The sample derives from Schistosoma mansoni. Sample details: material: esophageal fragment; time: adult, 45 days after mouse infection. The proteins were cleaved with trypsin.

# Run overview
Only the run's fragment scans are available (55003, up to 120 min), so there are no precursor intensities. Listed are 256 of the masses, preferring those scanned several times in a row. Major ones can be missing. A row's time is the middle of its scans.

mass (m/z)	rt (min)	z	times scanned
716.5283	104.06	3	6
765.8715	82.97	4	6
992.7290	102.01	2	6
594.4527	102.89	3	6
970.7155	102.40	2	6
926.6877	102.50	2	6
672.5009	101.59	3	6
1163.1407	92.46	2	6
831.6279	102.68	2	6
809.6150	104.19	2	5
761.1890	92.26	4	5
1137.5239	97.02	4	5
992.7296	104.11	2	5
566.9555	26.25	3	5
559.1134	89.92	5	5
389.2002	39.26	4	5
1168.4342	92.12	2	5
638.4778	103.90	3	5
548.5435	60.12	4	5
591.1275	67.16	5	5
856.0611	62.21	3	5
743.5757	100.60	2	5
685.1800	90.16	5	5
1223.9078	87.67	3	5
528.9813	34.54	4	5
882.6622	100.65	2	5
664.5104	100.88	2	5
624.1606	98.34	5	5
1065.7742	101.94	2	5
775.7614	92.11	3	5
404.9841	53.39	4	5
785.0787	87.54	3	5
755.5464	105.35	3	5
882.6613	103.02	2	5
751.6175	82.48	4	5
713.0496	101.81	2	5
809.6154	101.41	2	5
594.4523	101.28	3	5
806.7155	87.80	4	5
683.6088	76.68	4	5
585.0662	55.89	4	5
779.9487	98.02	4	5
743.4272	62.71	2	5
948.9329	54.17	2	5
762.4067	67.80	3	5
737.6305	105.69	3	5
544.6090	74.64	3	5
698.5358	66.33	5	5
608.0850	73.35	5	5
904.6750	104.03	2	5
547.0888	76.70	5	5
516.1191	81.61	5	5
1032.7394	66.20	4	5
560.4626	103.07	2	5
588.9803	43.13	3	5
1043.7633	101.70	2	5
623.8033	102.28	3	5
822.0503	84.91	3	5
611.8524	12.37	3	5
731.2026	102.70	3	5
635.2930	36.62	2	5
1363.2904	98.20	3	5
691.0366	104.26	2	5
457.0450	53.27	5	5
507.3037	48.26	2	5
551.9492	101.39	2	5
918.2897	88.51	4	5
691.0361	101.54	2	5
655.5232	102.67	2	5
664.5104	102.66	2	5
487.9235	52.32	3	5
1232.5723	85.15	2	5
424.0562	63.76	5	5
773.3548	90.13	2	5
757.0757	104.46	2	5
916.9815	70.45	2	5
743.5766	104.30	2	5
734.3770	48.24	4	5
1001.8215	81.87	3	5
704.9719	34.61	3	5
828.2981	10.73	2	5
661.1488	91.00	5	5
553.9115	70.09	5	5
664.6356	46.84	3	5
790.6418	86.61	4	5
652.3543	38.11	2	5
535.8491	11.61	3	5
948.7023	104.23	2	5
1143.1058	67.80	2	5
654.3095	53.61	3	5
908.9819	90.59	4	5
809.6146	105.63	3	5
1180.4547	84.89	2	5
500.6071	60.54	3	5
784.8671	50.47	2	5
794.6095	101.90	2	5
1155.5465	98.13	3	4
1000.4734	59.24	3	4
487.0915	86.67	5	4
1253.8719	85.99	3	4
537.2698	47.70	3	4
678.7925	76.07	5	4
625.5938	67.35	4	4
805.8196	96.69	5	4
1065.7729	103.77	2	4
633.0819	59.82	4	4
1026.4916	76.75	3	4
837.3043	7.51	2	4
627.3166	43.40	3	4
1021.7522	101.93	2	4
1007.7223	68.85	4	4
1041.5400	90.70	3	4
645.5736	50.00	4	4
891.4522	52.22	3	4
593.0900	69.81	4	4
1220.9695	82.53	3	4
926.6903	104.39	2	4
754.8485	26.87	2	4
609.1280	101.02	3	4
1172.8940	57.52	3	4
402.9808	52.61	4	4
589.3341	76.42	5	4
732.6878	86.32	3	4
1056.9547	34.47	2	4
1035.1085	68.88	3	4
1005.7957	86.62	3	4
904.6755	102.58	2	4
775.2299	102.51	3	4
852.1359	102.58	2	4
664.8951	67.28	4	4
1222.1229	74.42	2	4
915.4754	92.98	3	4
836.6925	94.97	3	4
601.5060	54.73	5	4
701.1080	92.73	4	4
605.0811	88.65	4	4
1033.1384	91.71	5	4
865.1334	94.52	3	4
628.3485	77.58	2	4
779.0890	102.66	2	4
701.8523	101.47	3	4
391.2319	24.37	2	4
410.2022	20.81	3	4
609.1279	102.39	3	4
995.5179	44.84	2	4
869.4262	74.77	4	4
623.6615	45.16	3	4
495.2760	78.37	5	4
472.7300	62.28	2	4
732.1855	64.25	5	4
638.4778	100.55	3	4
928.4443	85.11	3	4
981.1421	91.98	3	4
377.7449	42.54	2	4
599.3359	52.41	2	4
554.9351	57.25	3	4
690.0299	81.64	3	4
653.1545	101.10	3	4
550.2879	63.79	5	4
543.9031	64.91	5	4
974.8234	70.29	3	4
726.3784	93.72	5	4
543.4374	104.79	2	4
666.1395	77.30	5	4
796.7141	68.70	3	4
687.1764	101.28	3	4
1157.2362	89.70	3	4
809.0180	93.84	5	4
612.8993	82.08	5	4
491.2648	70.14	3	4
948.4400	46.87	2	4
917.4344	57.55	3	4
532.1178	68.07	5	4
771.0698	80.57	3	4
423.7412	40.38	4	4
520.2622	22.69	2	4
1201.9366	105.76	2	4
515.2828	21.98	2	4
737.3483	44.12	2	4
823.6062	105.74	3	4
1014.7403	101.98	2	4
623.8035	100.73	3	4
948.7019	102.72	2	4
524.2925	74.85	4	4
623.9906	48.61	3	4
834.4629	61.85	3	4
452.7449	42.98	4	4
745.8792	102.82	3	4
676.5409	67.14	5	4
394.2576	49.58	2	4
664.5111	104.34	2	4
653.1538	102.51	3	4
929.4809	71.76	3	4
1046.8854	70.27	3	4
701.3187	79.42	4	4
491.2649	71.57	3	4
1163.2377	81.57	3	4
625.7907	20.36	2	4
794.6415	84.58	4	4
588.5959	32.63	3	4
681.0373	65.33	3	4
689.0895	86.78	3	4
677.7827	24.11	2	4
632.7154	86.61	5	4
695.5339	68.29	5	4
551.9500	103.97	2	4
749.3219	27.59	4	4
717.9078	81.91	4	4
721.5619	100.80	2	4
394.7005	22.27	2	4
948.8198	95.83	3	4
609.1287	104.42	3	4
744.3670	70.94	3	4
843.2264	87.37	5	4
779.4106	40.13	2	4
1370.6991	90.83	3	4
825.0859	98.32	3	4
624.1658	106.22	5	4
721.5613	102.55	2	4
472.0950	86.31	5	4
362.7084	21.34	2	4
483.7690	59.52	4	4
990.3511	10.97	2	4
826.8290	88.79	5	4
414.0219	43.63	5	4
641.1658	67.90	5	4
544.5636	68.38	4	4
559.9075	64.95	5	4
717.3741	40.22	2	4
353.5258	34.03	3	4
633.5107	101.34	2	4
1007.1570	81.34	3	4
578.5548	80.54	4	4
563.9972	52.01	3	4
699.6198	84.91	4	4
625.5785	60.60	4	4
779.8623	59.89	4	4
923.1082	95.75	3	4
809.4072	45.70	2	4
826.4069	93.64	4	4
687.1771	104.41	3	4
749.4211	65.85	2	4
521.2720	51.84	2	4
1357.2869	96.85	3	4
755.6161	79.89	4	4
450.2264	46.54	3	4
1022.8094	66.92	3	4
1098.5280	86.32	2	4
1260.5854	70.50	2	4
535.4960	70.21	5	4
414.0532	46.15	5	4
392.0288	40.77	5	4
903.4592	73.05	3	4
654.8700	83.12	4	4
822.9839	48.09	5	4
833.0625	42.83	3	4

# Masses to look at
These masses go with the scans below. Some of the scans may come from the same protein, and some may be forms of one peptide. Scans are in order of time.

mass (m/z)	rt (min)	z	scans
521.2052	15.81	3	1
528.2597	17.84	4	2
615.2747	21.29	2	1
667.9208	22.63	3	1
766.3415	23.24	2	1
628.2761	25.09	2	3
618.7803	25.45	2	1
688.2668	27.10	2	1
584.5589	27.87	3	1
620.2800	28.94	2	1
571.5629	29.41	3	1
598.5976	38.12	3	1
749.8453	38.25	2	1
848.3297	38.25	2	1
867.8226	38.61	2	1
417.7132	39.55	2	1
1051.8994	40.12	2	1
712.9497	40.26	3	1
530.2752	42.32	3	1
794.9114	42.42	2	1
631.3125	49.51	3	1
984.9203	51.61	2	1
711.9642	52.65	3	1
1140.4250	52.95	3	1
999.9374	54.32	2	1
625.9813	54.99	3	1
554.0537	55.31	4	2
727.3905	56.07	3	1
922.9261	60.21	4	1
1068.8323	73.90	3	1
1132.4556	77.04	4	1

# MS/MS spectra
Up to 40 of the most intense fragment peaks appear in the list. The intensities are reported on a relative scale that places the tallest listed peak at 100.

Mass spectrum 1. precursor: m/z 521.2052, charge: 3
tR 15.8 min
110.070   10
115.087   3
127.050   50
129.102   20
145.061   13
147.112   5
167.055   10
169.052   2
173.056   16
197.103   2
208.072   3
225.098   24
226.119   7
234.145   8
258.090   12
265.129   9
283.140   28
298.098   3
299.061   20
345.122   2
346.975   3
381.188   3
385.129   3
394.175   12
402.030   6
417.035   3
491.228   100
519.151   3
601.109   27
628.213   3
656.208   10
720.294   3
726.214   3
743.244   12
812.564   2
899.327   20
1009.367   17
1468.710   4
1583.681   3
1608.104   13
Peak labels: y4 at 491.228 | y1-H2O at 129.102 | y8 at 1009.367 | b2 at 173.056 | a2 at 145.061 | y3 at 394.175 | imm(H) at 110.070 | y2 at 234.145 | y1 at 147.112 | GVSH internal at 381.188 | SHC(cam) internal at 385.129 | C(cam)END internal at 519.151 | y6 at 720.294 | PC(cam)S internal at 345.122
Rank 1: GDGVSHC(cam)ENDPC(cam)SK, 99%
Protein: Egf-like domain protein (A0A5K4ESR8)

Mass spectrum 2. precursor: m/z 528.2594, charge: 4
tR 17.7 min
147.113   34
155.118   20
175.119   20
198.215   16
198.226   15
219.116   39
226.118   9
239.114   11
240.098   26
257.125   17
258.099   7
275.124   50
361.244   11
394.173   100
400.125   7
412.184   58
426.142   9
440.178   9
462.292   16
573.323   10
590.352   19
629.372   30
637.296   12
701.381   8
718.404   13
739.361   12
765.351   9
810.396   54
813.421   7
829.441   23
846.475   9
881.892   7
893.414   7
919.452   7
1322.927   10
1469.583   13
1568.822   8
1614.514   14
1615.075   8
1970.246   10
Peak labels: b3-H2O at 394.173 | b3 at 412.184 | b2 at 275.124 | y1 at 147.113 | y7-NH3 at 829.441 | y5 at 590.352 | QQ internal at 257.125 | y4 at 462.292 | y6 at 718.404 | b5 at 637.296 | y3 at 361.244 | y5-NH3 at 573.323 | b6 at 765.351 | PQ internal at 226.118 | y7 at 846.475 | y6-NH3 at 701.381 | b7 at 893.414
Rank 1: HHHPQQQQQDQQQTTIK, 99%
Protein: TGc domain-containing protein (A0A5K4F232)

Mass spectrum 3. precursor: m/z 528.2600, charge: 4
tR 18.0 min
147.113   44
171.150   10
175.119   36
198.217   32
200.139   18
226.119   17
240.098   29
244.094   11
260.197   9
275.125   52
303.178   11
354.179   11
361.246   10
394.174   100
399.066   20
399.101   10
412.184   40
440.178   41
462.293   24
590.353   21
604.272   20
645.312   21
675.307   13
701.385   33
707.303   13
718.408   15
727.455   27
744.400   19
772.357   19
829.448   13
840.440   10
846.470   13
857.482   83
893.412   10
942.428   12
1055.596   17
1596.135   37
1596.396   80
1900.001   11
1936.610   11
The same precursor as scan 2 and at about the same time. Recurring here: that scan's b3, b7, y1, y3, y4, y5, y6 and y7.
Peak labels: b3-H2O at 394.174 | b2 at 275.125 | y1 at 147.113 | b3 at 412.184 | y6-NH3 at 701.385 | y4 at 462.293 | y5 at 590.353 | y6 at 718.408 | y7-NH3 at 829.448 | y7 at 846.470 | PQQ internal at 354.179 | y3 at 361.246 | b7 at 893.412 | y2 at 260.197
Rank 1: HHHPQQQQQDQQQTTIK, 99%
Protein: TGc domain-containing protein (A0A5K4F232)

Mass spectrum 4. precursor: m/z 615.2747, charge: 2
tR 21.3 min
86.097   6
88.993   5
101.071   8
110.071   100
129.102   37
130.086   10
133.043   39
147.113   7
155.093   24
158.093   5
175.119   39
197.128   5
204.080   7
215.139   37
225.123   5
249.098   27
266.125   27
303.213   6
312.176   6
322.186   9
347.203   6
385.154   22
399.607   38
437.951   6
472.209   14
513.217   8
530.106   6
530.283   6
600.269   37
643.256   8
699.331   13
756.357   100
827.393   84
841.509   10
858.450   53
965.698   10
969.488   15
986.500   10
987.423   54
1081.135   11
Peak labels: imm(H) at 110.071 | y6 at 756.357 | y7 at 827.393 | y8 at 987.423 | imm(C(cam)) at 133.043 | y1 at 175.119 | y4 at 600.269 | a2 at 215.139 | b3-H2O at 385.154 | y3 at 472.209 | y5 at 699.331 | b5-H2O at 513.217 | imm(Q) at 101.071 | imm(L/I) at 86.097 | y2 at 312.176 | y1-NH3 at 158.093 | b2-H2O at 225.123
Rank 1: ELC(cam)AGVQC(cam)HR, 90%
Protein: Egf-like domain protein (A0A5K4ESR8)

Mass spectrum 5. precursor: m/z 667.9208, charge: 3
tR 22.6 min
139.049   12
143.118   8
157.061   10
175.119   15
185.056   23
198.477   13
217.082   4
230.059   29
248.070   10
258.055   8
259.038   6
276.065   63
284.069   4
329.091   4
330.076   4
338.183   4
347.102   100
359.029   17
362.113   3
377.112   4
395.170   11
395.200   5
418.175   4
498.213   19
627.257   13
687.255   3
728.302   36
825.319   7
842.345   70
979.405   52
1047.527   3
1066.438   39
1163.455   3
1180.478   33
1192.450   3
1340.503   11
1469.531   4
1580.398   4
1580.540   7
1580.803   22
Peak labels: b3 at 347.102 | y6 at 842.345 | b2 at 276.065 | y7 at 979.405 | y8 at 1066.438 | y5 at 728.302 | y9 at 1180.478 | y3 at 498.213 | y1 at 175.119 | y4 at 627.257 | y10 at 1340.503 | a2 at 248.070 | b2-H2O at 258.055 | y6-NH3 at 825.319 | y2 at 338.183 | SEC(cam) internal at 377.112 | b3-H2O at 329.091 | SE internal at 217.082 | y9-NH3 at 1163.455 | C(cam)NS internal at 362.113
Rank 1: C(cam)DAVSEC(cam)NSHNTEC(cam)YR, 99%
Protein: Egf-like domain protein (A0A5K4ESR8)

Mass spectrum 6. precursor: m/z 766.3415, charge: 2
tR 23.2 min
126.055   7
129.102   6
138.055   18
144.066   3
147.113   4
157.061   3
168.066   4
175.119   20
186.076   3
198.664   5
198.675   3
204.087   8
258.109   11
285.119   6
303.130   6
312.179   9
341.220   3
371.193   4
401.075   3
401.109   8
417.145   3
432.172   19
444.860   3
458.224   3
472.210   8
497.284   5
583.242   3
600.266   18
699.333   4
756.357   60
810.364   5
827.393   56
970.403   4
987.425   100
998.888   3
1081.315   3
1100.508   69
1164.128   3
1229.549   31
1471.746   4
Relative to scan 4, this peptide measures about 302.13 Da heavier. Shared peaks include that scan's y1, y2, y3, y4, y5, y6, y7 and y8.
Peak labels: y8 at 987.425 | y9 at 1100.508 | y6 at 756.357 | y7 at 827.393 | y10 at 1229.549 | y1 at 175.119 | b4 at 432.172 | y4 at 600.266 | QE internal at 258.109 | y2 at 312.179 | y3 at 472.210 | b3-H2O at 285.119 | b3 at 303.130 | y7-NH3 at 810.364 | y8-NH3 at 970.403 | y5 at 699.333 | QEL internal at 371.193 | y4-NH3 at 583.242 | SQEL internal at 458.224 | b2-H2O at 157.061
Rank 1: SSQELC(cam)AGVQC(cam)HR, 99%
Protein: Egf-like domain protein (A0A5K4ESR8)

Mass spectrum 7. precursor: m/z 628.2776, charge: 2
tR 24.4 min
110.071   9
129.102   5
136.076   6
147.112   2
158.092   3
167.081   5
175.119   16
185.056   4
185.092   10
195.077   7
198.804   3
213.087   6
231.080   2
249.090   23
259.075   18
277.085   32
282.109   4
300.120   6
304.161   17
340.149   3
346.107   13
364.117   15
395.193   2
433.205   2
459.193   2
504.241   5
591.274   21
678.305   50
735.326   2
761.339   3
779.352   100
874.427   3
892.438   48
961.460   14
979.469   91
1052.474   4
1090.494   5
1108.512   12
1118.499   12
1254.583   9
Peak labels: y7 at 779.352 | y9 at 979.469 | y6 at 678.305 | y8 at 892.438 | b2 at 277.085 | a2 at 249.090 | y5 at 591.274 | b2-H2O at 259.075 | y2 at 304.161 | y1 at 175.119 | b3 at 364.117 | y9-H2O at 961.460 | b3-H2O at 346.107 | y10 at 1108.512 | b2-CH4SO at 213.087 | b3-CH4SO at 300.120 | y10-H2O at 1090.494 | y4 at 504.241 | y8-H2O at 874.427 | y7-H2O at 761.339 | y1-NH3 at 158.092 | b4-H2O at 459.193 | y3 at 433.205
Rank 1: M(ox)ESLTSSAEER, 99%
Protein: Uncharacterized protein (A0A5K4F3J6)

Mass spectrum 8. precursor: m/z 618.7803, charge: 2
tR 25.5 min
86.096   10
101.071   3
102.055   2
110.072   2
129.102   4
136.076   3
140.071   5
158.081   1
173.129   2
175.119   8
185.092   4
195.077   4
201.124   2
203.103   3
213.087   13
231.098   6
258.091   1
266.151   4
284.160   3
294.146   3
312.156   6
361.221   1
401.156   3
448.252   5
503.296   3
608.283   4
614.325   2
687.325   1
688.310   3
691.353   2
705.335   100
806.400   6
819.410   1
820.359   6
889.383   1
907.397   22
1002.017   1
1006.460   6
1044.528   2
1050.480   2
Peak labels: y6 at 705.335 | y8 at 907.397 | b2-H2O at 213.087 | y1 at 175.119 | y7 at 820.359 | b2 at 231.098 | b3-H2O at 312.156 | y9 at 1006.460 | y4 at 448.252 | y5 at 608.283 | y6-NH3 at 688.310 | a2 at 203.103 | a1 at 102.055 | TV internal at 201.124 | TV-CO internal at 173.129 | y8-H2O at 889.383 | PC(cam) internal at 258.091 | y6-H2O at 687.325 | y3 at 361.221
Rank 1: ETVSDPC(cam)SSVR, 99%
Protein: Egf-like domain protein (A0A5K4ESR8)

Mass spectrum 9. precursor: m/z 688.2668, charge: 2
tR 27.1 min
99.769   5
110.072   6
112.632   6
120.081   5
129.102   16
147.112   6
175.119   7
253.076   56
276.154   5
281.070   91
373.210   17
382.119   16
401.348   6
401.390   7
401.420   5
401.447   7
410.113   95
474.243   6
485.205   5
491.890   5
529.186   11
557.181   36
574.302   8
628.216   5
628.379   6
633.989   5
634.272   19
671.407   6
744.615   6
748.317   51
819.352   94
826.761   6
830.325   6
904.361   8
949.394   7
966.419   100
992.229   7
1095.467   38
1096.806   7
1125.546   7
Peak labels: y8 at 966.419 | b3 at 410.113 | y7 at 819.352 | b2 at 281.070 | a2 at 253.076 | y6 at 748.317 | y9 at 1095.467 | b4 at 557.181 | y5 at 634.272 | a3 at 382.119 | a4 at 529.186 | y1 at 175.119 | y8-NH3 at 949.394 | y4 at 474.243 | imm(H) at 110.072 | b5 at 628.216 | imm(F) at 120.081
Rank 1: C(pyrocam)HEFANC(cam)QNGR, 75%
Protein: Egf-like domain protein (A0A5K4ESR8), if the peptide is right

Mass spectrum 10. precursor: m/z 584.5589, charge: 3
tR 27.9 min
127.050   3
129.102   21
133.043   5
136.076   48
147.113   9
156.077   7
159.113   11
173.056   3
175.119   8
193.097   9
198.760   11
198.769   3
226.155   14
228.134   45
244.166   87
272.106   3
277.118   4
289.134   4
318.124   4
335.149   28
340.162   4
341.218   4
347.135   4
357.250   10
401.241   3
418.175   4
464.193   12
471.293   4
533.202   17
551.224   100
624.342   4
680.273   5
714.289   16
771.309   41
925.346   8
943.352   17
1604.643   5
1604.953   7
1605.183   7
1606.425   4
Peak labels: y4 at 551.224 | imm(Y) at 136.076 | y6 at 771.309 | y2 at 335.149 | y8 at 943.352 | b4 at 533.202 | y5 at 714.289 | y3 at 464.193 | y1 at 175.119 | y8-H2O at 925.346 | b5 at 680.273 | a1 at 133.043 | y2-NH3 at 318.124 | b2 at 289.134 | b3 at 418.175 | FE internal at 277.118 | GD internal at 173.056 | b2-NH3 at 272.106
Rank 1: C(cam)KEDFEGDGYSEC(cam)R, 99%
Protein: Egf-like domain protein (A0A5K4ESR8)

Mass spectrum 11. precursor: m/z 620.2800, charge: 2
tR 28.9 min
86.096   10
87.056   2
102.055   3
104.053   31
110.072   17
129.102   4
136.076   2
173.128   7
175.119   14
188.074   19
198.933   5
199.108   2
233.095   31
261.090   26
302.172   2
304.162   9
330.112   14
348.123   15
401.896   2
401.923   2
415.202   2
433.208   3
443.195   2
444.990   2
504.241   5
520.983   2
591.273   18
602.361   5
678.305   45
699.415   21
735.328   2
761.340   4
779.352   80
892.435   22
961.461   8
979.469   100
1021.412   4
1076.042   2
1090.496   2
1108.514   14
Compared with scan 7, this peptide measures about 16.00 Da lighter. The peaks in common include scan 7's y3, y4, y5, y6, y7, y8, y9 and y10. Shifted by that mass: that scan's b2 to 261.090, b3 to 348.123.
Peak labels: y9 at 979.469 | y7 at 779.352 | y6 at 678.305 | imm(M) at 104.053 | a2 at 233.095 | b2 at 261.090 | y8 at 892.435 | y5 at 591.273 | b3 at 348.123 | y10 at 1108.514 | y1 at 175.119 | b3-H2O at 330.112 | imm(L/I) at 86.096 | y2 at 304.162 | y9-H2O at 961.461 | y4 at 504.241 | y7-H2O at 761.340 | y3 at 433.208 | imm(E) at 102.055 | b4-H2O at 443.195 | y10-H2O at 1090.496 | SLT internal at 302.172
Rank 1: MESLTSSAEER, 99%
Protein: Uncharacterized protein (A0A5K4F3J6)

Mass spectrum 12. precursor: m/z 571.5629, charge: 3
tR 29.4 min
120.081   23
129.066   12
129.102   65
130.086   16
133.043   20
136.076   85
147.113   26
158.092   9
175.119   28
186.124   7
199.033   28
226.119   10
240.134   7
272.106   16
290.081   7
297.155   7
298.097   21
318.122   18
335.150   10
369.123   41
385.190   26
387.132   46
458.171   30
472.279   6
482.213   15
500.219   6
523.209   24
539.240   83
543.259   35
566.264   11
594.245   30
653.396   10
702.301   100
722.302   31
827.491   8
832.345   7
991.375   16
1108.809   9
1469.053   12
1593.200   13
Peak labels: y5 at 702.301 | imm(Y) at 136.076 | y4 at 539.240 | b6 at 722.302 | b5 at 594.245 | y1 at 175.119 | b4 at 523.209 | imm(F) at 120.081 | b2 at 298.097 | a1 at 133.043 | y2-NH3 at 318.122 | y7 at 991.375 | y3 at 482.213 | y2 at 335.150 | PQ internal at 226.119 | y1-NH3 at 158.092 | PQA internal at 297.155 | C(cam)E internal at 290.081
Rank 1: C(cam)HPQAQC(cam)EYGFC(cam)R, 99%
Protein: Egf-like domain protein (A0A5K4ESR8)

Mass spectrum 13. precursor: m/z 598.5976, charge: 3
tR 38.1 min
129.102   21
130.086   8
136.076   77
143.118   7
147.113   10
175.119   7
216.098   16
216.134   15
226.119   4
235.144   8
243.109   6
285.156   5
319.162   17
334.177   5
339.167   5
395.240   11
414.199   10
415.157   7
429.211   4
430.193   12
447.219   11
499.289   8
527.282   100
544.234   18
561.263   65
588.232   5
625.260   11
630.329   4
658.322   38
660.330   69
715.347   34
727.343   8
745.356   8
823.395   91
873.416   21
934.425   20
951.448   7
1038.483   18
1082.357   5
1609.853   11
Peak labels: b5-H3PO4 at 527.282 | y7 at 823.395 | imm(Y) at 136.076 | y6 at 660.330 | y5 at 561.263 | b6-H3PO4 at 658.322 | b8-H3PO4 at 873.416 | y1-H2O at 129.102 | y8-NH3 at 934.425 | y9 at 1038.483 | y5-NH3 at 544.234 | y3 at 319.162 | SQ internal at 216.098 | b2 at 216.134 | y4-NH3 at 430.193 | y4 at 447.219 | b5 at 625.260 | y1 at 147.113 | b4-H3PO4 at 414.199 | y1-NH3 at 130.086 | b7-H3PO4 at 745.356 | NQGD internal at 415.157 | y8 at 951.448 | NQ internal at 243.109 | b3-H3PO4 at 285.156 | y4-H2O at 429.211
Rank 1: SKS(ph)EIMSQYVNQGDK, 95%
Protein: TGc domain-containing protein (A0A5K4F232)

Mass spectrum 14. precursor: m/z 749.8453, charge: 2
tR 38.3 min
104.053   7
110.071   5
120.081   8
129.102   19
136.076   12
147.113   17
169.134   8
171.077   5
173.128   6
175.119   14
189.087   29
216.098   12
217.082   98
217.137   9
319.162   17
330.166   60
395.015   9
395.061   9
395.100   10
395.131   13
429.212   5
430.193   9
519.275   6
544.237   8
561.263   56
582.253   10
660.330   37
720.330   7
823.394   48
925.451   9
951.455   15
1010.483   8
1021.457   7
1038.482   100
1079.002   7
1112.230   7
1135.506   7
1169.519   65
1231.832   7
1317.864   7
Against scan 13, the neutral mass is about 295.09 Da lighter. The peaks in common include scan 13's y1, y3, y5, y6, y7, y8 and y9. Shifted by that mass: scan 13's b5 to 330.166 (b3 here).
Peak labels: y9 at 1038.482 | b2 at 217.082 | y10 at 1169.519 | b3 at 330.166 | y5 at 561.263 | y7 at 823.394 | y6 at 660.330 | a2 at 189.087 | y1-H2O at 129.102 | y1 at 147.113 | y3 at 319.162 | y8 at 951.455 | SQ internal at 216.098 | imm(Y) at 136.076 | y4-NH3 at 430.193 | y5-NH3 at 544.237 | imm(M) at 104.053 | y9-NH3 at 1021.457 | y4-H2O at 429.212
Rank 1: SEIMSQYVNQGDK, 99%
Protein: TGc domain-containing protein (A0A5K4F232)

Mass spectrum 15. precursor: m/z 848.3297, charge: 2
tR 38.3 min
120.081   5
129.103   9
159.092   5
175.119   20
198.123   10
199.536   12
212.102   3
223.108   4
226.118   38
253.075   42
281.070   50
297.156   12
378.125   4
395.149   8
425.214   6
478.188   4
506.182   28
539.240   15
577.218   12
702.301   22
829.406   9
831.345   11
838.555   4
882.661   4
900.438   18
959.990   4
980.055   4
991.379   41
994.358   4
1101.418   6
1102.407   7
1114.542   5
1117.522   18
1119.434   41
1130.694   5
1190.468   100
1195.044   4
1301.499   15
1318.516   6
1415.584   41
Compared with scan 12, the neutral mass is about 17.02 Da lighter. Recurring here: that scan's y1, y4, y5 and y7. Shifted by that mass: that scan's b2 to 281.070, b4 to 506.182, b5 to 577.218.
Peak labels: y9 at 1190.468 | b2 at 281.070 | a2 at 253.075 | y8 at 1119.434 | y11 at 1415.584 | y7 at 991.379 | PQ internal at 226.118 | b4 at 506.182 | y5 at 702.301 | y1 at 175.119 | y4 at 539.240 | y10-NH3 at 1301.499 | b5 at 577.218 | PQA internal at 297.156 | y6 at 831.345 | PQ-CO internal at 198.123 | y8-NH3 at 1102.407 | PQAQ internal at 425.214 | y8-H2O at 1101.418 | y10 at 1318.516 | imm(F) at 120.081 | a4 at 478.188 | b8 at 994.358 | b3 at 378.125
Rank 1: C(pyrocam)HPQAQC(cam)EYGFC(cam)R, 75%
Protein: Egf-like domain protein (A0A5K4ESR8), if the peptide is right

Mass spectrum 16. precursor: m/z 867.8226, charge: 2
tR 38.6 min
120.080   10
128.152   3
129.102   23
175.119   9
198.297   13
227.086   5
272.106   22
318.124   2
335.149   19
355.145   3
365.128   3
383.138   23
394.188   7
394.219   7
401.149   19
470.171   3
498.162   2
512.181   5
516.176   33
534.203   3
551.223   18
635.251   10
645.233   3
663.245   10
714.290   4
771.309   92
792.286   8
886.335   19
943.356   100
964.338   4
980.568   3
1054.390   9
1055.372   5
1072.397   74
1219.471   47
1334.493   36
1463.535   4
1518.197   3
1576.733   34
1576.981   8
Compared with scan 10, the neutral mass is about 17.02 Da lighter. Shared peaks include that scan's y1, y2, y4, y5, y6 and y8. Moved by the same mass: scan 10's b2 to 272.106, b3 to 401.149, b4 to 516.176, b5 to 663.245.
Peak labels: y8 at 943.356 | y6 at 771.309 | y9 at 1072.397 | y10 at 1219.471 | y11 at 1334.493 | b4 at 516.176 | b3-H2O at 383.138 | b2 at 272.106 | y2 at 335.149 | y7 at 886.335 | b3 at 401.149 | y4 at 551.223 | imm(F) at 120.080 | a5 at 635.251 | b5 at 663.245 | y9-H2O at 1054.390 | y1 at 175.119 | b6 at 792.286 | y9-NH3 at 1055.372 | y5 at 714.290 | y12 at 1463.535 | b8 at 964.338 | b5-H2O at 645.233 | y4-NH3 at 534.203 | y2-NH3 at 318.124 | b4-H2O at 498.162
Rank 1: C(pyrocam)KEDFEGDGYSEC(cam)R, 75%
Protein: Egf-like domain protein (A0A5K4ESR8), if the peptide is right

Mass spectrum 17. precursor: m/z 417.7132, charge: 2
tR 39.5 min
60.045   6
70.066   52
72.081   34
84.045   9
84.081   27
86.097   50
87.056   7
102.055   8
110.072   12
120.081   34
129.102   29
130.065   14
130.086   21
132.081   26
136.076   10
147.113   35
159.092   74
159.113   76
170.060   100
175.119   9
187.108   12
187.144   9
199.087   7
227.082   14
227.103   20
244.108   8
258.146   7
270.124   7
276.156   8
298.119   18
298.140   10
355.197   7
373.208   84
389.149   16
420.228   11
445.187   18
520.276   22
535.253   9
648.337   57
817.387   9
Peak labels: y3 at 373.208 | imm(W) at 159.092 | y6 at 648.337 | imm(P) at 70.066 | y1 at 147.113 | imm(F) at 120.081 | y1-H2O at 129.102 | imm(K-NH3) at 84.081 | y4 at 520.276 | y1-NH3 at 130.086 | PE internal at 227.103 | imm(E-H2O) at 84.045 | y2 at 276.156 | b2 at 244.108 | imm(E) at 102.055 | y2-H2O at 258.146 | y3-H2O at 355.197
Rank 1: WGAFPEK, 99%
Protein: TGc domain-containing protein (A0A5K4F232)

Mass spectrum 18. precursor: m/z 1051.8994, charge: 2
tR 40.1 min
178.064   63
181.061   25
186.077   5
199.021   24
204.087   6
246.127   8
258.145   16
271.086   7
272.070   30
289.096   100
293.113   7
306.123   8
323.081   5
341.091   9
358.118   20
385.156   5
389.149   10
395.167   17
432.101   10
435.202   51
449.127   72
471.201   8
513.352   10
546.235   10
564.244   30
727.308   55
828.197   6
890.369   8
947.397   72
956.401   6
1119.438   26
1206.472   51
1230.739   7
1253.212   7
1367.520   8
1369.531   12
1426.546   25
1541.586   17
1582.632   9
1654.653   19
Peak labels: b2 at 289.096 | b3 at 449.127 | y7 at 947.397 | y5 at 727.308 | y10 at 1206.472 | y3 at 435.202 | y4 at 564.244 | b2-NH3 at 272.070 | y9 at 1119.438 | y12 at 1426.546 | y14 at 1654.653 | y13 at 1541.586 | y2-NH3 at 258.145 | y11 at 1369.531 | y4-H2O at 546.235 | b3-NH3 at 432.101 | C(cam)LD internal at 389.149 | y6 at 890.369 | YE internal at 293.113 | b2-H2O at 271.086
Rank 1: C(cam)QC(cam)LDGYSGDGYYEC(cam)QK, 99%
Protein: Egf-like domain protein (A0A5K4ESR8)

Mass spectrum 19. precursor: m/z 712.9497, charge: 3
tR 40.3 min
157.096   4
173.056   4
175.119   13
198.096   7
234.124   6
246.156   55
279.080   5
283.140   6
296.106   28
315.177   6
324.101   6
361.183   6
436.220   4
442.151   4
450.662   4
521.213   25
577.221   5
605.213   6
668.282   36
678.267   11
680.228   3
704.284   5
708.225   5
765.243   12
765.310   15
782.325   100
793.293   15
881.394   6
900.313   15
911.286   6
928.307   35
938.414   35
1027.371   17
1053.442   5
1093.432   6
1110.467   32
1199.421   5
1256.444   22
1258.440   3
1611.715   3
Peak labels: y6 at 782.325 | y2 at 246.156 | y5 at 668.282 | b7 at 928.307 | y8 at 938.414 | y10 at 1110.467 | a2 at 296.106 | y4 at 521.213 | b11 at 1256.444 | b8 at 1027.371 | a7 at 900.313 | y1 at 175.119 | b6 at 765.243 | b12^2+ at 678.267 | y10-NH3 at 1093.432 | y7 at 881.394 | b2 at 324.101 | y3 at 361.183 | b10 at 1199.421 | b5 at 708.225 | y9 at 1053.442 | GD internal at 173.056 | C(cam)SHG internal at 442.151 | VG internal at 157.096 | a5 at 680.228
Rank 1: C(cam)YC(cam)SHGYVGDGVNFC(cam)DAR, 99%
Protein: Egf-like domain protein (A0A5K4ESR8)

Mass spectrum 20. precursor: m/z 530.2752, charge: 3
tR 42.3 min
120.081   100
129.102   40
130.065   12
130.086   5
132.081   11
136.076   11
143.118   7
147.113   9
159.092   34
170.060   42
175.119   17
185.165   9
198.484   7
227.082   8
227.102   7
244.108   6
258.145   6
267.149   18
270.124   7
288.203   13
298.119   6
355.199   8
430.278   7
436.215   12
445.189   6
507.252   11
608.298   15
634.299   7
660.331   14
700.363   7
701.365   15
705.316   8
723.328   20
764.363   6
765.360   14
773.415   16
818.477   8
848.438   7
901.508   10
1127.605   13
Relative to scan 17, the neutral mass is about 754.39 Da heavier. Recurring here: that scan's b2 and y1. Shifted by that mass: scan 17's y3 to 1127.605 (y9 here).
Peak labels: imm(F) at 120.081 | y1-H2O at 129.102 | imm(W) at 159.092 | y6 at 773.415 | y5 at 660.331 | y9 at 1127.605 | y7 at 901.508 | y1 at 147.113 | PEK internal at 355.199 | y2-NH3 at 258.145 | b2 at 244.108 | y1-NH3 at 130.086
Rank 1: WGAFPEKLEQQQK, 99%
Protein: TGc domain-containing protein (A0A5K4F232)

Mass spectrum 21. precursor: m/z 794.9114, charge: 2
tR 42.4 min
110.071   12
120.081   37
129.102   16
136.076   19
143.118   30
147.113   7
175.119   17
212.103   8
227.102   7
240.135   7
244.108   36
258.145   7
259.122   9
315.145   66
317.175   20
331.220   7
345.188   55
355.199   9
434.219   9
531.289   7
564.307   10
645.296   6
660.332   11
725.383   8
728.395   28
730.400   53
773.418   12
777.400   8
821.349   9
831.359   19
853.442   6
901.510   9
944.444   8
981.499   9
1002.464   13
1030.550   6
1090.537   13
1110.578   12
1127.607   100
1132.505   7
The same neutral mass as scan 20, in a different charge state and at about the same time. Shared peaks include that scan's b2, y1, y5, y6, y7 and y9.
Peak labels: y9 at 1127.607 | b3 at 315.145 | imm(F) at 120.081 | b2 at 244.108 | y1-H2O at 129.102 | y9-NH3 at 1110.578 | y6 at 773.418 | y5 at 660.332 | y9^2+ at 564.307 | y7 at 901.510 | PEK internal at 355.199 | PEKLEQ internal at 725.383 | PE internal at 227.102 | y1 at 147.113 | y4 at 531.289 | y2-NH3 at 258.145 | y8 at 1030.550
Rank 1: WGAFPEKLEQQQK, 99%
Protein: TGc domain-containing protein (A0A5K4F232)

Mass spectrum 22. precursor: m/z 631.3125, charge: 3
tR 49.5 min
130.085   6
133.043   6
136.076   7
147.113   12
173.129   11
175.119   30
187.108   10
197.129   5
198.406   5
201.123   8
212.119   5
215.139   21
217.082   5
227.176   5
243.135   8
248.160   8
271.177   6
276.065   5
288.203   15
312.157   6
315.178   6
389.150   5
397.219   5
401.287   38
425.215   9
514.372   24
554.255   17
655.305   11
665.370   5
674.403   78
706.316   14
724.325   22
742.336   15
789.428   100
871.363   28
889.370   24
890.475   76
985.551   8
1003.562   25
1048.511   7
Peak labels: y6 at 789.428 | y5 at 674.403 | y7 at 890.475 | y3 at 401.287 | y1 at 175.119 | b8-H2O at 871.363 | y8 at 1003.562 | y4 at 514.372 | b8 at 889.370 | b7-H2O at 724.325 | LT internal at 215.139 | b5 at 554.255 | y2 at 288.203 | b7 at 742.336 | SI-CO internal at 173.129 | b6 at 655.305 | b4 at 425.215 | SI internal at 201.123 | y8-H2O at 985.551 | y2-NH3 at 271.177 | imm(C(cam)) at 133.043 | a4 at 397.219 | DC(cam)I internal at 389.150 | IL internal at 227.176 | DC(cam) internal at 276.065 | TD internal at 217.082 | LT-H2O internal at 197.129
Rank 1: SSIHETSM(ox)LTDC(cam)ILLR, 99%
Protein: TGc domain-containing protein (A0A5K4F232)

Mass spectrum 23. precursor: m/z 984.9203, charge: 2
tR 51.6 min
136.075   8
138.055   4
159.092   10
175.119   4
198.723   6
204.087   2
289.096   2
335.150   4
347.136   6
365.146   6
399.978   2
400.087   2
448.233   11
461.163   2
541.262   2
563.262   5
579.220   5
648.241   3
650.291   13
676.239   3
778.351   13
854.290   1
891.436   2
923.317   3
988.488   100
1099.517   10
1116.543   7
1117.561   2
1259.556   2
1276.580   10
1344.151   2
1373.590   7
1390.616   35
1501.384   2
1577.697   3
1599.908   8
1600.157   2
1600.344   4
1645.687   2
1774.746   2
Peak labels: y8 at 988.488 | y11 at 1390.616 | y6 at 778.351 | y5 at 650.291 | y3 at 448.233 | y10 at 1276.580 | y9-NH3 at 1099.517 | imm(W) at 159.092 | imm(Y) at 136.075 | y11-NH3 at 1373.590 | y9 at 1116.543 | y4 at 563.262 | b5 at 579.220 | y1 at 175.119 | y2 at 335.150 | b6-NH3 at 676.239 | y7 at 891.436 | y10-NH3 at 1259.556 | WNC(cam) internal at 461.163 | C(cam)Q internal at 289.096 | PIQSD internal at 541.262
Rank 1: GDGYWNC(cam)QPIQSDLC(cam)R, 99%
Protein: Egf-like domain protein (A0A5K4ESR8)

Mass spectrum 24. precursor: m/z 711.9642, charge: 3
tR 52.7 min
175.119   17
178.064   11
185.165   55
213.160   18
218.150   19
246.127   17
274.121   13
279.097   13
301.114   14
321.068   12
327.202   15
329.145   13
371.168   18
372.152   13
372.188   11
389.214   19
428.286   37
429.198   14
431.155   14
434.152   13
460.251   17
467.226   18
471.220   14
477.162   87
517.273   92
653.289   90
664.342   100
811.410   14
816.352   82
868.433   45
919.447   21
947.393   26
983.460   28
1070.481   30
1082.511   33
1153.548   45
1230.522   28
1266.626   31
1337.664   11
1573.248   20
Peak labels: y7 at 664.342 | y6 at 517.273 | y9 at 868.433 | y11 at 1070.481 | y12 at 1230.522 | y10 at 983.460 | y4 at 389.214 | y2 at 218.150 | y5 at 460.251 | DNA internal at 301.114 | y8 at 811.410 | b5 at 471.220 | DNAA internal at 372.152 | C(cam)C(cam)I internal at 434.152 | b3 at 329.145 | y4-NH3 at 372.188
Rank 1: VDNAAC(cam)C(cam)IC(cam)SDGFFGAGNAK, 99%
Protein: Egf-like domain protein (A0A5K4ESR8)
Likely co-fragmented peptide: VINEPTAAALAYGLDRTDDK, charge 3, m/z 711.70; its peaks: b2 at 213.160 | b3 at 327.202 | y8 at 919.447 | y9 at 1082.511 | y10 at 1153.548 | y11 at 1266.626 | y12 at 1337.664

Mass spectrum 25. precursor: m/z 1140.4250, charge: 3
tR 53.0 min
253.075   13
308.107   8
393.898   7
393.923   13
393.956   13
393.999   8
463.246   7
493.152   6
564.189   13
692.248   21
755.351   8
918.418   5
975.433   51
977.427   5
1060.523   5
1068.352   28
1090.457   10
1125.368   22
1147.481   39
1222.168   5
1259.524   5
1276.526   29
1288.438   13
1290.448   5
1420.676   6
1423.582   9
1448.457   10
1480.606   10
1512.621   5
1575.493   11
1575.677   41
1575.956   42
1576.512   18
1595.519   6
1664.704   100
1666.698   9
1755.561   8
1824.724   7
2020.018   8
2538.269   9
Peak labels: y14 at 1664.704 | y7 at 975.433 | y9 at 1147.481 | y10 at 1276.526 | b9 at 1068.352 | b10 at 1125.368 | b6 at 692.248 | b5 at 564.189 | a2 at 253.075 | b11 at 1288.438 | y12 at 1480.606 | b12 at 1448.457 | y8 at 1090.457 | y11 at 1423.582 | y5 at 755.351 | C(cam)F internal at 308.107 | b14 at 1755.561 | y3 at 463.246 | y15 at 1824.724 | b13 at 1595.519 | b4 at 493.152 | y10-NH3 at 1259.524 | y6 at 918.418
Rank 1: C(pyrocam)HPDAQC(cam)TDGYC(cam)FC(cam)PSGFEGDGYYEC(cam)KR, 70%
Protein: Egf-like domain protein (A0A5K4ESR8), if the peptide is right

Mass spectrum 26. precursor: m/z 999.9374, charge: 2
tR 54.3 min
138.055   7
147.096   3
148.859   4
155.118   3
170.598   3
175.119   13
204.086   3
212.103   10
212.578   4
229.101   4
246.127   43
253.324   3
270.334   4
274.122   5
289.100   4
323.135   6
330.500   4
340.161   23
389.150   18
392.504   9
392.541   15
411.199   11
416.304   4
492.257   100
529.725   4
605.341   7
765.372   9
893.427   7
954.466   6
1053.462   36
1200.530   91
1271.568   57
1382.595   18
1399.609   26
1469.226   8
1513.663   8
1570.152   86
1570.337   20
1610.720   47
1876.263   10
Peak labels: y4 at 492.257 | y9 at 1200.530 | y10 at 1271.568 | y13 at 1610.720 | a2 at 246.127 | y8 at 1053.462 | PNQ internal at 340.161 | b3 at 389.150 | y11-NH3 at 1382.595 | y1 at 175.119 | PNQA internal at 411.199 | PN internal at 212.103 | y6 at 765.372 | y12 at 1513.663 | y5 at 605.341 | y7 at 893.427 | b2 at 274.122
Rank 1: C(cam)IDPNQAFC(cam)QC(cam)LPGYR, 99%
Protein: Egf-like domain protein (A0A5K4ESR8)

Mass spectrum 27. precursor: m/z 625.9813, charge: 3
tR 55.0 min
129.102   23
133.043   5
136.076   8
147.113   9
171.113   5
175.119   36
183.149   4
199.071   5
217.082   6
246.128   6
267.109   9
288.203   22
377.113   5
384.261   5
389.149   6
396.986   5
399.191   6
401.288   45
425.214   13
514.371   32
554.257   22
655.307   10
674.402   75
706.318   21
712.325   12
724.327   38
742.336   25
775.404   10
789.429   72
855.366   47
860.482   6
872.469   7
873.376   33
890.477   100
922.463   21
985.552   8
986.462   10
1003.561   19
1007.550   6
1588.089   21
Against scan 22, this peptide measures about 15.99 Da lighter. The peaks in common include scan 22's y1, y2, y3, y4, y5, y6, y7 and y8. Moved by the same mass: scan 22's b8 to 873.376.
Peak labels: y7 at 890.477 | y5 at 674.402 | y6 at 789.429 | b8-H2O at 855.366 | y3 at 401.288 | b7-H2O at 724.327 | y1 at 175.119 | b8 at 873.376 | y4 at 514.371 | b7 at 742.336 | b5 at 554.257 | y2 at 288.203 | y8 at 1003.561 | b4 at 425.214 | b6 at 655.307 | b9 at 986.462 | HE internal at 267.109 | y8-H2O at 985.552 | y7-H2O at 872.469 | TD internal at 217.082 | DC(cam)I internal at 389.149 | imm(C(cam)) at 133.043 | TDC(cam) internal at 377.113 | TD-H2O internal at 199.071 | y3-NH3 at 384.261
Rank 1: SSIHETSMLTDC(cam)ILLR, 99%
Protein: TGc domain-containing protein (A0A5K4F232)

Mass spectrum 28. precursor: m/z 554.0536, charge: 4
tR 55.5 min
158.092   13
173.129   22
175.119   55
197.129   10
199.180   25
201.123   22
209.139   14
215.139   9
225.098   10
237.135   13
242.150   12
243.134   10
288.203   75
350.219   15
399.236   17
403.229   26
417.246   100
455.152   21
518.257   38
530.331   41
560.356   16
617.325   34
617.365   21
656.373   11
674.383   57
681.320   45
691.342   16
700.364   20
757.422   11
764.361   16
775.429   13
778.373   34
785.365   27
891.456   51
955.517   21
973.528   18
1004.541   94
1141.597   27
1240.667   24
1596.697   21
Peak labels: y3 at 417.246 | b9 at 1004.541 | y2 at 288.203 | y6 at 674.383 | y1 at 175.119 | b8 at 891.456 | b6 at 681.320 | y4 at 530.331 | b7 at 778.373 | b10 at 1141.597 | a2 at 199.180 | b11 at 1240.667 | LS internal at 201.123 | LS-CO internal at 173.129 | y5 at 617.365 | SHDD internal at 455.152 | y9-H2O at 955.517 | y9 at 973.528 | y3-H2O at 399.236 | PLIHV internal at 560.356 | IHV internal at 350.219 | HV-CO internal at 209.139 | y1-NH3 at 158.092 | y7 at 775.429 | HV internal at 237.135 | y6-H2O at 656.373 | y7-H2O at 757.422 | SH internal at 225.098 | VP internal at 197.129 | IE internal at 243.134 | IE-CO internal at 215.139
Rank 1: LLSHDDPLIHVPTTGSIELR, 99%
Protein: TGc domain-containing protein (A0A5K4F232)
Likely co-fragmented peptide: LQGELEDLM(ox)VDVER, charge 3, m/z 554.61; its peaks: b2 at 242.150 | y3 at 403.229 | y4 at 518.257 | y5 at 617.325 | y6 at 764.361 | b7 at 785.365

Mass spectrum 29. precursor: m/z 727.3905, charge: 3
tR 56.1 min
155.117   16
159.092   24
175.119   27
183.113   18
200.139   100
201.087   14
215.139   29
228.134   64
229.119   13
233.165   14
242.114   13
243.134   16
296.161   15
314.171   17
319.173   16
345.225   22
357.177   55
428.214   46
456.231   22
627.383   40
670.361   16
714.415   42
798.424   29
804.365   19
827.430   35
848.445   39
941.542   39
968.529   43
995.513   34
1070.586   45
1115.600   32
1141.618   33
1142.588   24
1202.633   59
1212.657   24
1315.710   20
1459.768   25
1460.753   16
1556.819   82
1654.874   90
Peak labels: a2 at 200.139 | y15 at 1556.819 | b2 at 228.134 | y11 at 1202.633 | b3 at 357.177 | b4 at 428.214 | y9 at 968.529 | y10 at 1115.600 | y7 at 798.424 | TI internal at 215.139 | y1 at 175.119 | y14 at 1459.768 | y4 at 456.231 | y12 at 1315.710 | IEA internal at 314.171 | y3 at 319.173 | y6 at 670.361 | IE internal at 243.134 | IEA-H2O internal at 296.161 | EA internal at 201.087 | PGS internal at 242.114
Rank 1: NIEAVPPGSLSFGIQTIHGSR, 99%
Protein: TGc domain-containing protein (A0A5K4F232)

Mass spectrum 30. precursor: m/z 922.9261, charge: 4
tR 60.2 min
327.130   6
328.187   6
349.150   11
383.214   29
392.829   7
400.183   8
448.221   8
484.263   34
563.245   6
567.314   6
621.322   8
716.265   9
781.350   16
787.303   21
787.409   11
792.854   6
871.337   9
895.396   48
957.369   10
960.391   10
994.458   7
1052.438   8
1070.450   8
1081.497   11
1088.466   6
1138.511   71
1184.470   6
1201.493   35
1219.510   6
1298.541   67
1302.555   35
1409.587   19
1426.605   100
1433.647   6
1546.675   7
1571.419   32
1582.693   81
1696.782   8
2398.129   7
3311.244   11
Peak labels: y12 at 1426.605 | y14 at 1582.693 | y10 at 1138.511 | y11 at 1298.541 | y7 at 895.396 | b11-H2O at 1201.493 | y4 at 484.263 | y3 at 383.214 | y12-NH3 at 1409.587 | y6 at 781.350 | ANY internal at 349.150 | y9 at 1081.497 | b8 at 960.391 | PDNTC(cam)Q internal at 716.265 | VANY internal at 448.221 | DVAN internal at 400.183 | y5 at 621.322 | y8 at 994.458 | b14 at 1546.675 | PDN internal at 327.130 | LVD internal at 328.187 | b11 at 1219.510
Rank 1: LMPDNTC(cam)QATSLVDVANYLGVQC(cam)GSVNC(cam)HTHAR, 90%
Protein: Egf-like domain protein (A0A5K4ESR8)

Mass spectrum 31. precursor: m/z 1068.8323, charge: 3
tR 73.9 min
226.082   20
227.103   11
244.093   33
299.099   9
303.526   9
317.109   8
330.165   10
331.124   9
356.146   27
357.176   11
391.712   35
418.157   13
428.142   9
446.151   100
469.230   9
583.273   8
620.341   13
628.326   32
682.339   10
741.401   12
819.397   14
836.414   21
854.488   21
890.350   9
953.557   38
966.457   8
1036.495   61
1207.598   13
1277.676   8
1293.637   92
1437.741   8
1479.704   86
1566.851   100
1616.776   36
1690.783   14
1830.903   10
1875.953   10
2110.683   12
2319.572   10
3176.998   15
Peak labels: b4 at 446.151 | y12 at 1293.637 | y13 at 1479.704 | y9 at 1036.495 | y14 at 1616.776 | NE internal at 244.093 | PEE internal at 356.146 | y7 at 836.414 | NE-H2O internal at 226.082 | y7-NH3 at 819.397 | a4 at 418.157 | y5 at 620.341 | NEI internal at 357.176 | PE internal at 227.103 | PEEINV internal at 682.339 | EIS internal at 330.165 | SNE internal at 331.124 | PEEI internal at 469.230 | b3-H2O at 299.099 | b8-NH3 at 890.350 | b4-H2O at 428.142 | b3 at 317.109 | PEEIN internal at 583.273
Rank 1: DSNEISNFPEEINVHWSAVAESESC(cam)LLK, 90%
Protein: Egf-like domain protein (A0A5K4ESR8)

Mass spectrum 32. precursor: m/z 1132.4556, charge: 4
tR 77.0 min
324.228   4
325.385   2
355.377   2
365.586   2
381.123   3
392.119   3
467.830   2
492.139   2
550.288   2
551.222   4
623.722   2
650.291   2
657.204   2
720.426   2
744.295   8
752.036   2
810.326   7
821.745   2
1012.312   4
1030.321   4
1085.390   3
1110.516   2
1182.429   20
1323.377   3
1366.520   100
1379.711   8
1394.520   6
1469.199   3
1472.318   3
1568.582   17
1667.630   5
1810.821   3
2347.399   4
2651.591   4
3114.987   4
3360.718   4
Peak labels: y11 at 1366.520 | y9 at 1182.429 | y6 at 810.326 | y14 at 1667.630 | b9-H2O at 1012.312 | b9 at 1030.321 | y4 at 551.222 | PLL internal at 324.228 | b3 at 381.123 | y8 at 1085.390 | C(cam)SED internal at 492.139 | y5 at 650.291
Rank 1: GYC(cam)SEDC(cam)SAPDGSC(cam)NLFC(cam)VDEPLLLATEPSPC(cam)DC(cam)VTC(cam)DR, 60%
Protein: Egf-like domain protein (A0A5K4ESR8), if the peptide is right

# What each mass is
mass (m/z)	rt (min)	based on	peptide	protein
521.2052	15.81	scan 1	GDGVSHC(cam)ENDPC(cam)SK	Egf-like domain protein (A0A5K4ESR8)
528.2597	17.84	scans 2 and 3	HHHPQQQQQDQQQTTIK	TGc domain-containing protein (A0A5K4F232)
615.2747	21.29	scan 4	ELC(cam)AGVQC(cam)HR	Egf-like domain protein (A0A5K4ESR8)
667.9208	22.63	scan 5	C(cam)DAVSEC(cam)NSHNTEC(cam)YR	Egf-like domain protein (A0A5K4ESR8)
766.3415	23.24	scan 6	SSQELC(cam)AGVQC(cam)HR	Egf-like domain protein (A0A5K4ESR8)
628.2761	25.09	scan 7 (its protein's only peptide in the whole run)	M(ox)ESLTSSAEER	Uncharacterized protein (A0A5K4F3J6) (rests on one peptide)
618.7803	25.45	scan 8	ETVSDPC(cam)SSVR	Egf-like domain protein (A0A5K4ESR8)
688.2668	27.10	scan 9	C(pyrocam)HEFANC(cam)QNGR (uncertain)	Egf-like domain protein (A0A5K4ESR8), if the peptide is right
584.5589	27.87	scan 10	C(cam)KEDFEGDGYSEC(cam)R	Egf-like domain protein (A0A5K4ESR8)
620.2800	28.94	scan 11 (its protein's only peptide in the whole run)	MESLTSSAEER	Uncharacterized protein (A0A5K4F3J6) (rests on one peptide)
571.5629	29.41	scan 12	C(cam)HPQAQC(cam)EYGFC(cam)R	Egf-like domain protein (A0A5K4ESR8)
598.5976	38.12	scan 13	SKS(ph)EIMSQYVNQGDK	TGc domain-containing protein (A0A5K4F232)
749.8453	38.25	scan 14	SEIMSQYVNQGDK	TGc domain-containing protein (A0A5K4F232)
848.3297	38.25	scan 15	C(pyrocam)HPQAQC(cam)EYGFC(cam)R (uncertain)	Egf-like domain protein (A0A5K4ESR8), if the peptide is right
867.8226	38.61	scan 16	C(pyrocam)KEDFEGDGYSEC(cam)R (uncertain)	Egf-like domain protein (A0A5K4ESR8), if the peptide is right
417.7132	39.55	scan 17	WGAFPEK	TGc domain-containing protein (A0A5K4F232)
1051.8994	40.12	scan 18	C(cam)QC(cam)LDGYSGDGYYEC(cam)QK	Egf-like domain protein (A0A5K4ESR8)
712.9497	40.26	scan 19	C(cam)YC(cam)SHGYVGDGVNFC(cam)DAR	Egf-like domain protein (A0A5K4ESR8)
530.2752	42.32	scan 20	WGAFPEKLEQQQK	TGc domain-containing protein (A0A5K4F232)
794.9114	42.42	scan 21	WGAFPEKLEQQQK	TGc domain-containing protein (A0A5K4F232)
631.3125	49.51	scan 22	SSIHETSM(ox)LTDC(cam)ILLR	TGc domain-containing protein (A0A5K4F232)
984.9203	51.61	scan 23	GDGYWNC(cam)QPIQSDLC(cam)R	Egf-like domain protein (A0A5K4ESR8)
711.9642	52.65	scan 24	VDNAAC(cam)C(cam)IC(cam)SDGFFGAGNAK	Egf-like domain protein (A0A5K4ESR8)
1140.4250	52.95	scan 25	C(pyrocam)HPDAQC(cam)TDGYC(cam)FC(cam)PSGFEGDGYYEC(cam)KR (uncertain)	Egf-like domain protein (A0A5K4ESR8), if the peptide is right
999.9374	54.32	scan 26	C(cam)IDPNQAFC(cam)QC(cam)LPGYR	Egf-like domain protein (A0A5K4ESR8)
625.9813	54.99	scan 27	SSIHETSMLTDC(cam)ILLR	TGc domain-containing protein (A0A5K4F232)
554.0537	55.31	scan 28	LLSHDDPLIHVPTTGSIELR	TGc domain-containing protein (A0A5K4F232)
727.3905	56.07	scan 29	NIEAVPPGSLSFGIQTIHGSR	TGc domain-containing protein (A0A5K4F232)
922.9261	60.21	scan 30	LMPDNTC(cam)QATSLVDVANYLGVQC(cam)GSVNC(cam)HTHAR	Egf-like domain protein (A0A5K4ESR8)
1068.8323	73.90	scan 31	DSNEISNFPEEINVHWSAVAESESC(cam)LLK	Egf-like domain protein (A0A5K4ESR8)
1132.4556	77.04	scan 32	GYC(cam)SEDC(cam)SAPDGSC(cam)NLFC(cam)VDEPLLLATEPSPC(cam)DC(cam)VTC(cam)DR (uncertain)	Egf-like domain protein (A0A5K4ESR8), if the peptide is right

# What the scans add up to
- Scans 1, 4, 5, 6, 8, 10, 12, 18, 19, 23, 24, 26, 30 and 31: 14 peptides of Egf-like domain protein (A0A5K4ESR8). These scans cover residues 489-524, 718-745, 824-886, 1087-1097, 1262-1291, 1300-1317, 1455-1468, 1480-1492 and 1499-1514 of its 2155 residues. Scans 9, 15, 16, 25 and 32 may belong here too.
- Scans 2, 3, 13, 14, 17, 20, 21, 22, 27, 28 and 29: 8 peptides of TGc domain-containing protein (A0A5K4F232). These scans cover residues 597-633, 709-728, 732-746 and 888-917 of its 917 residues.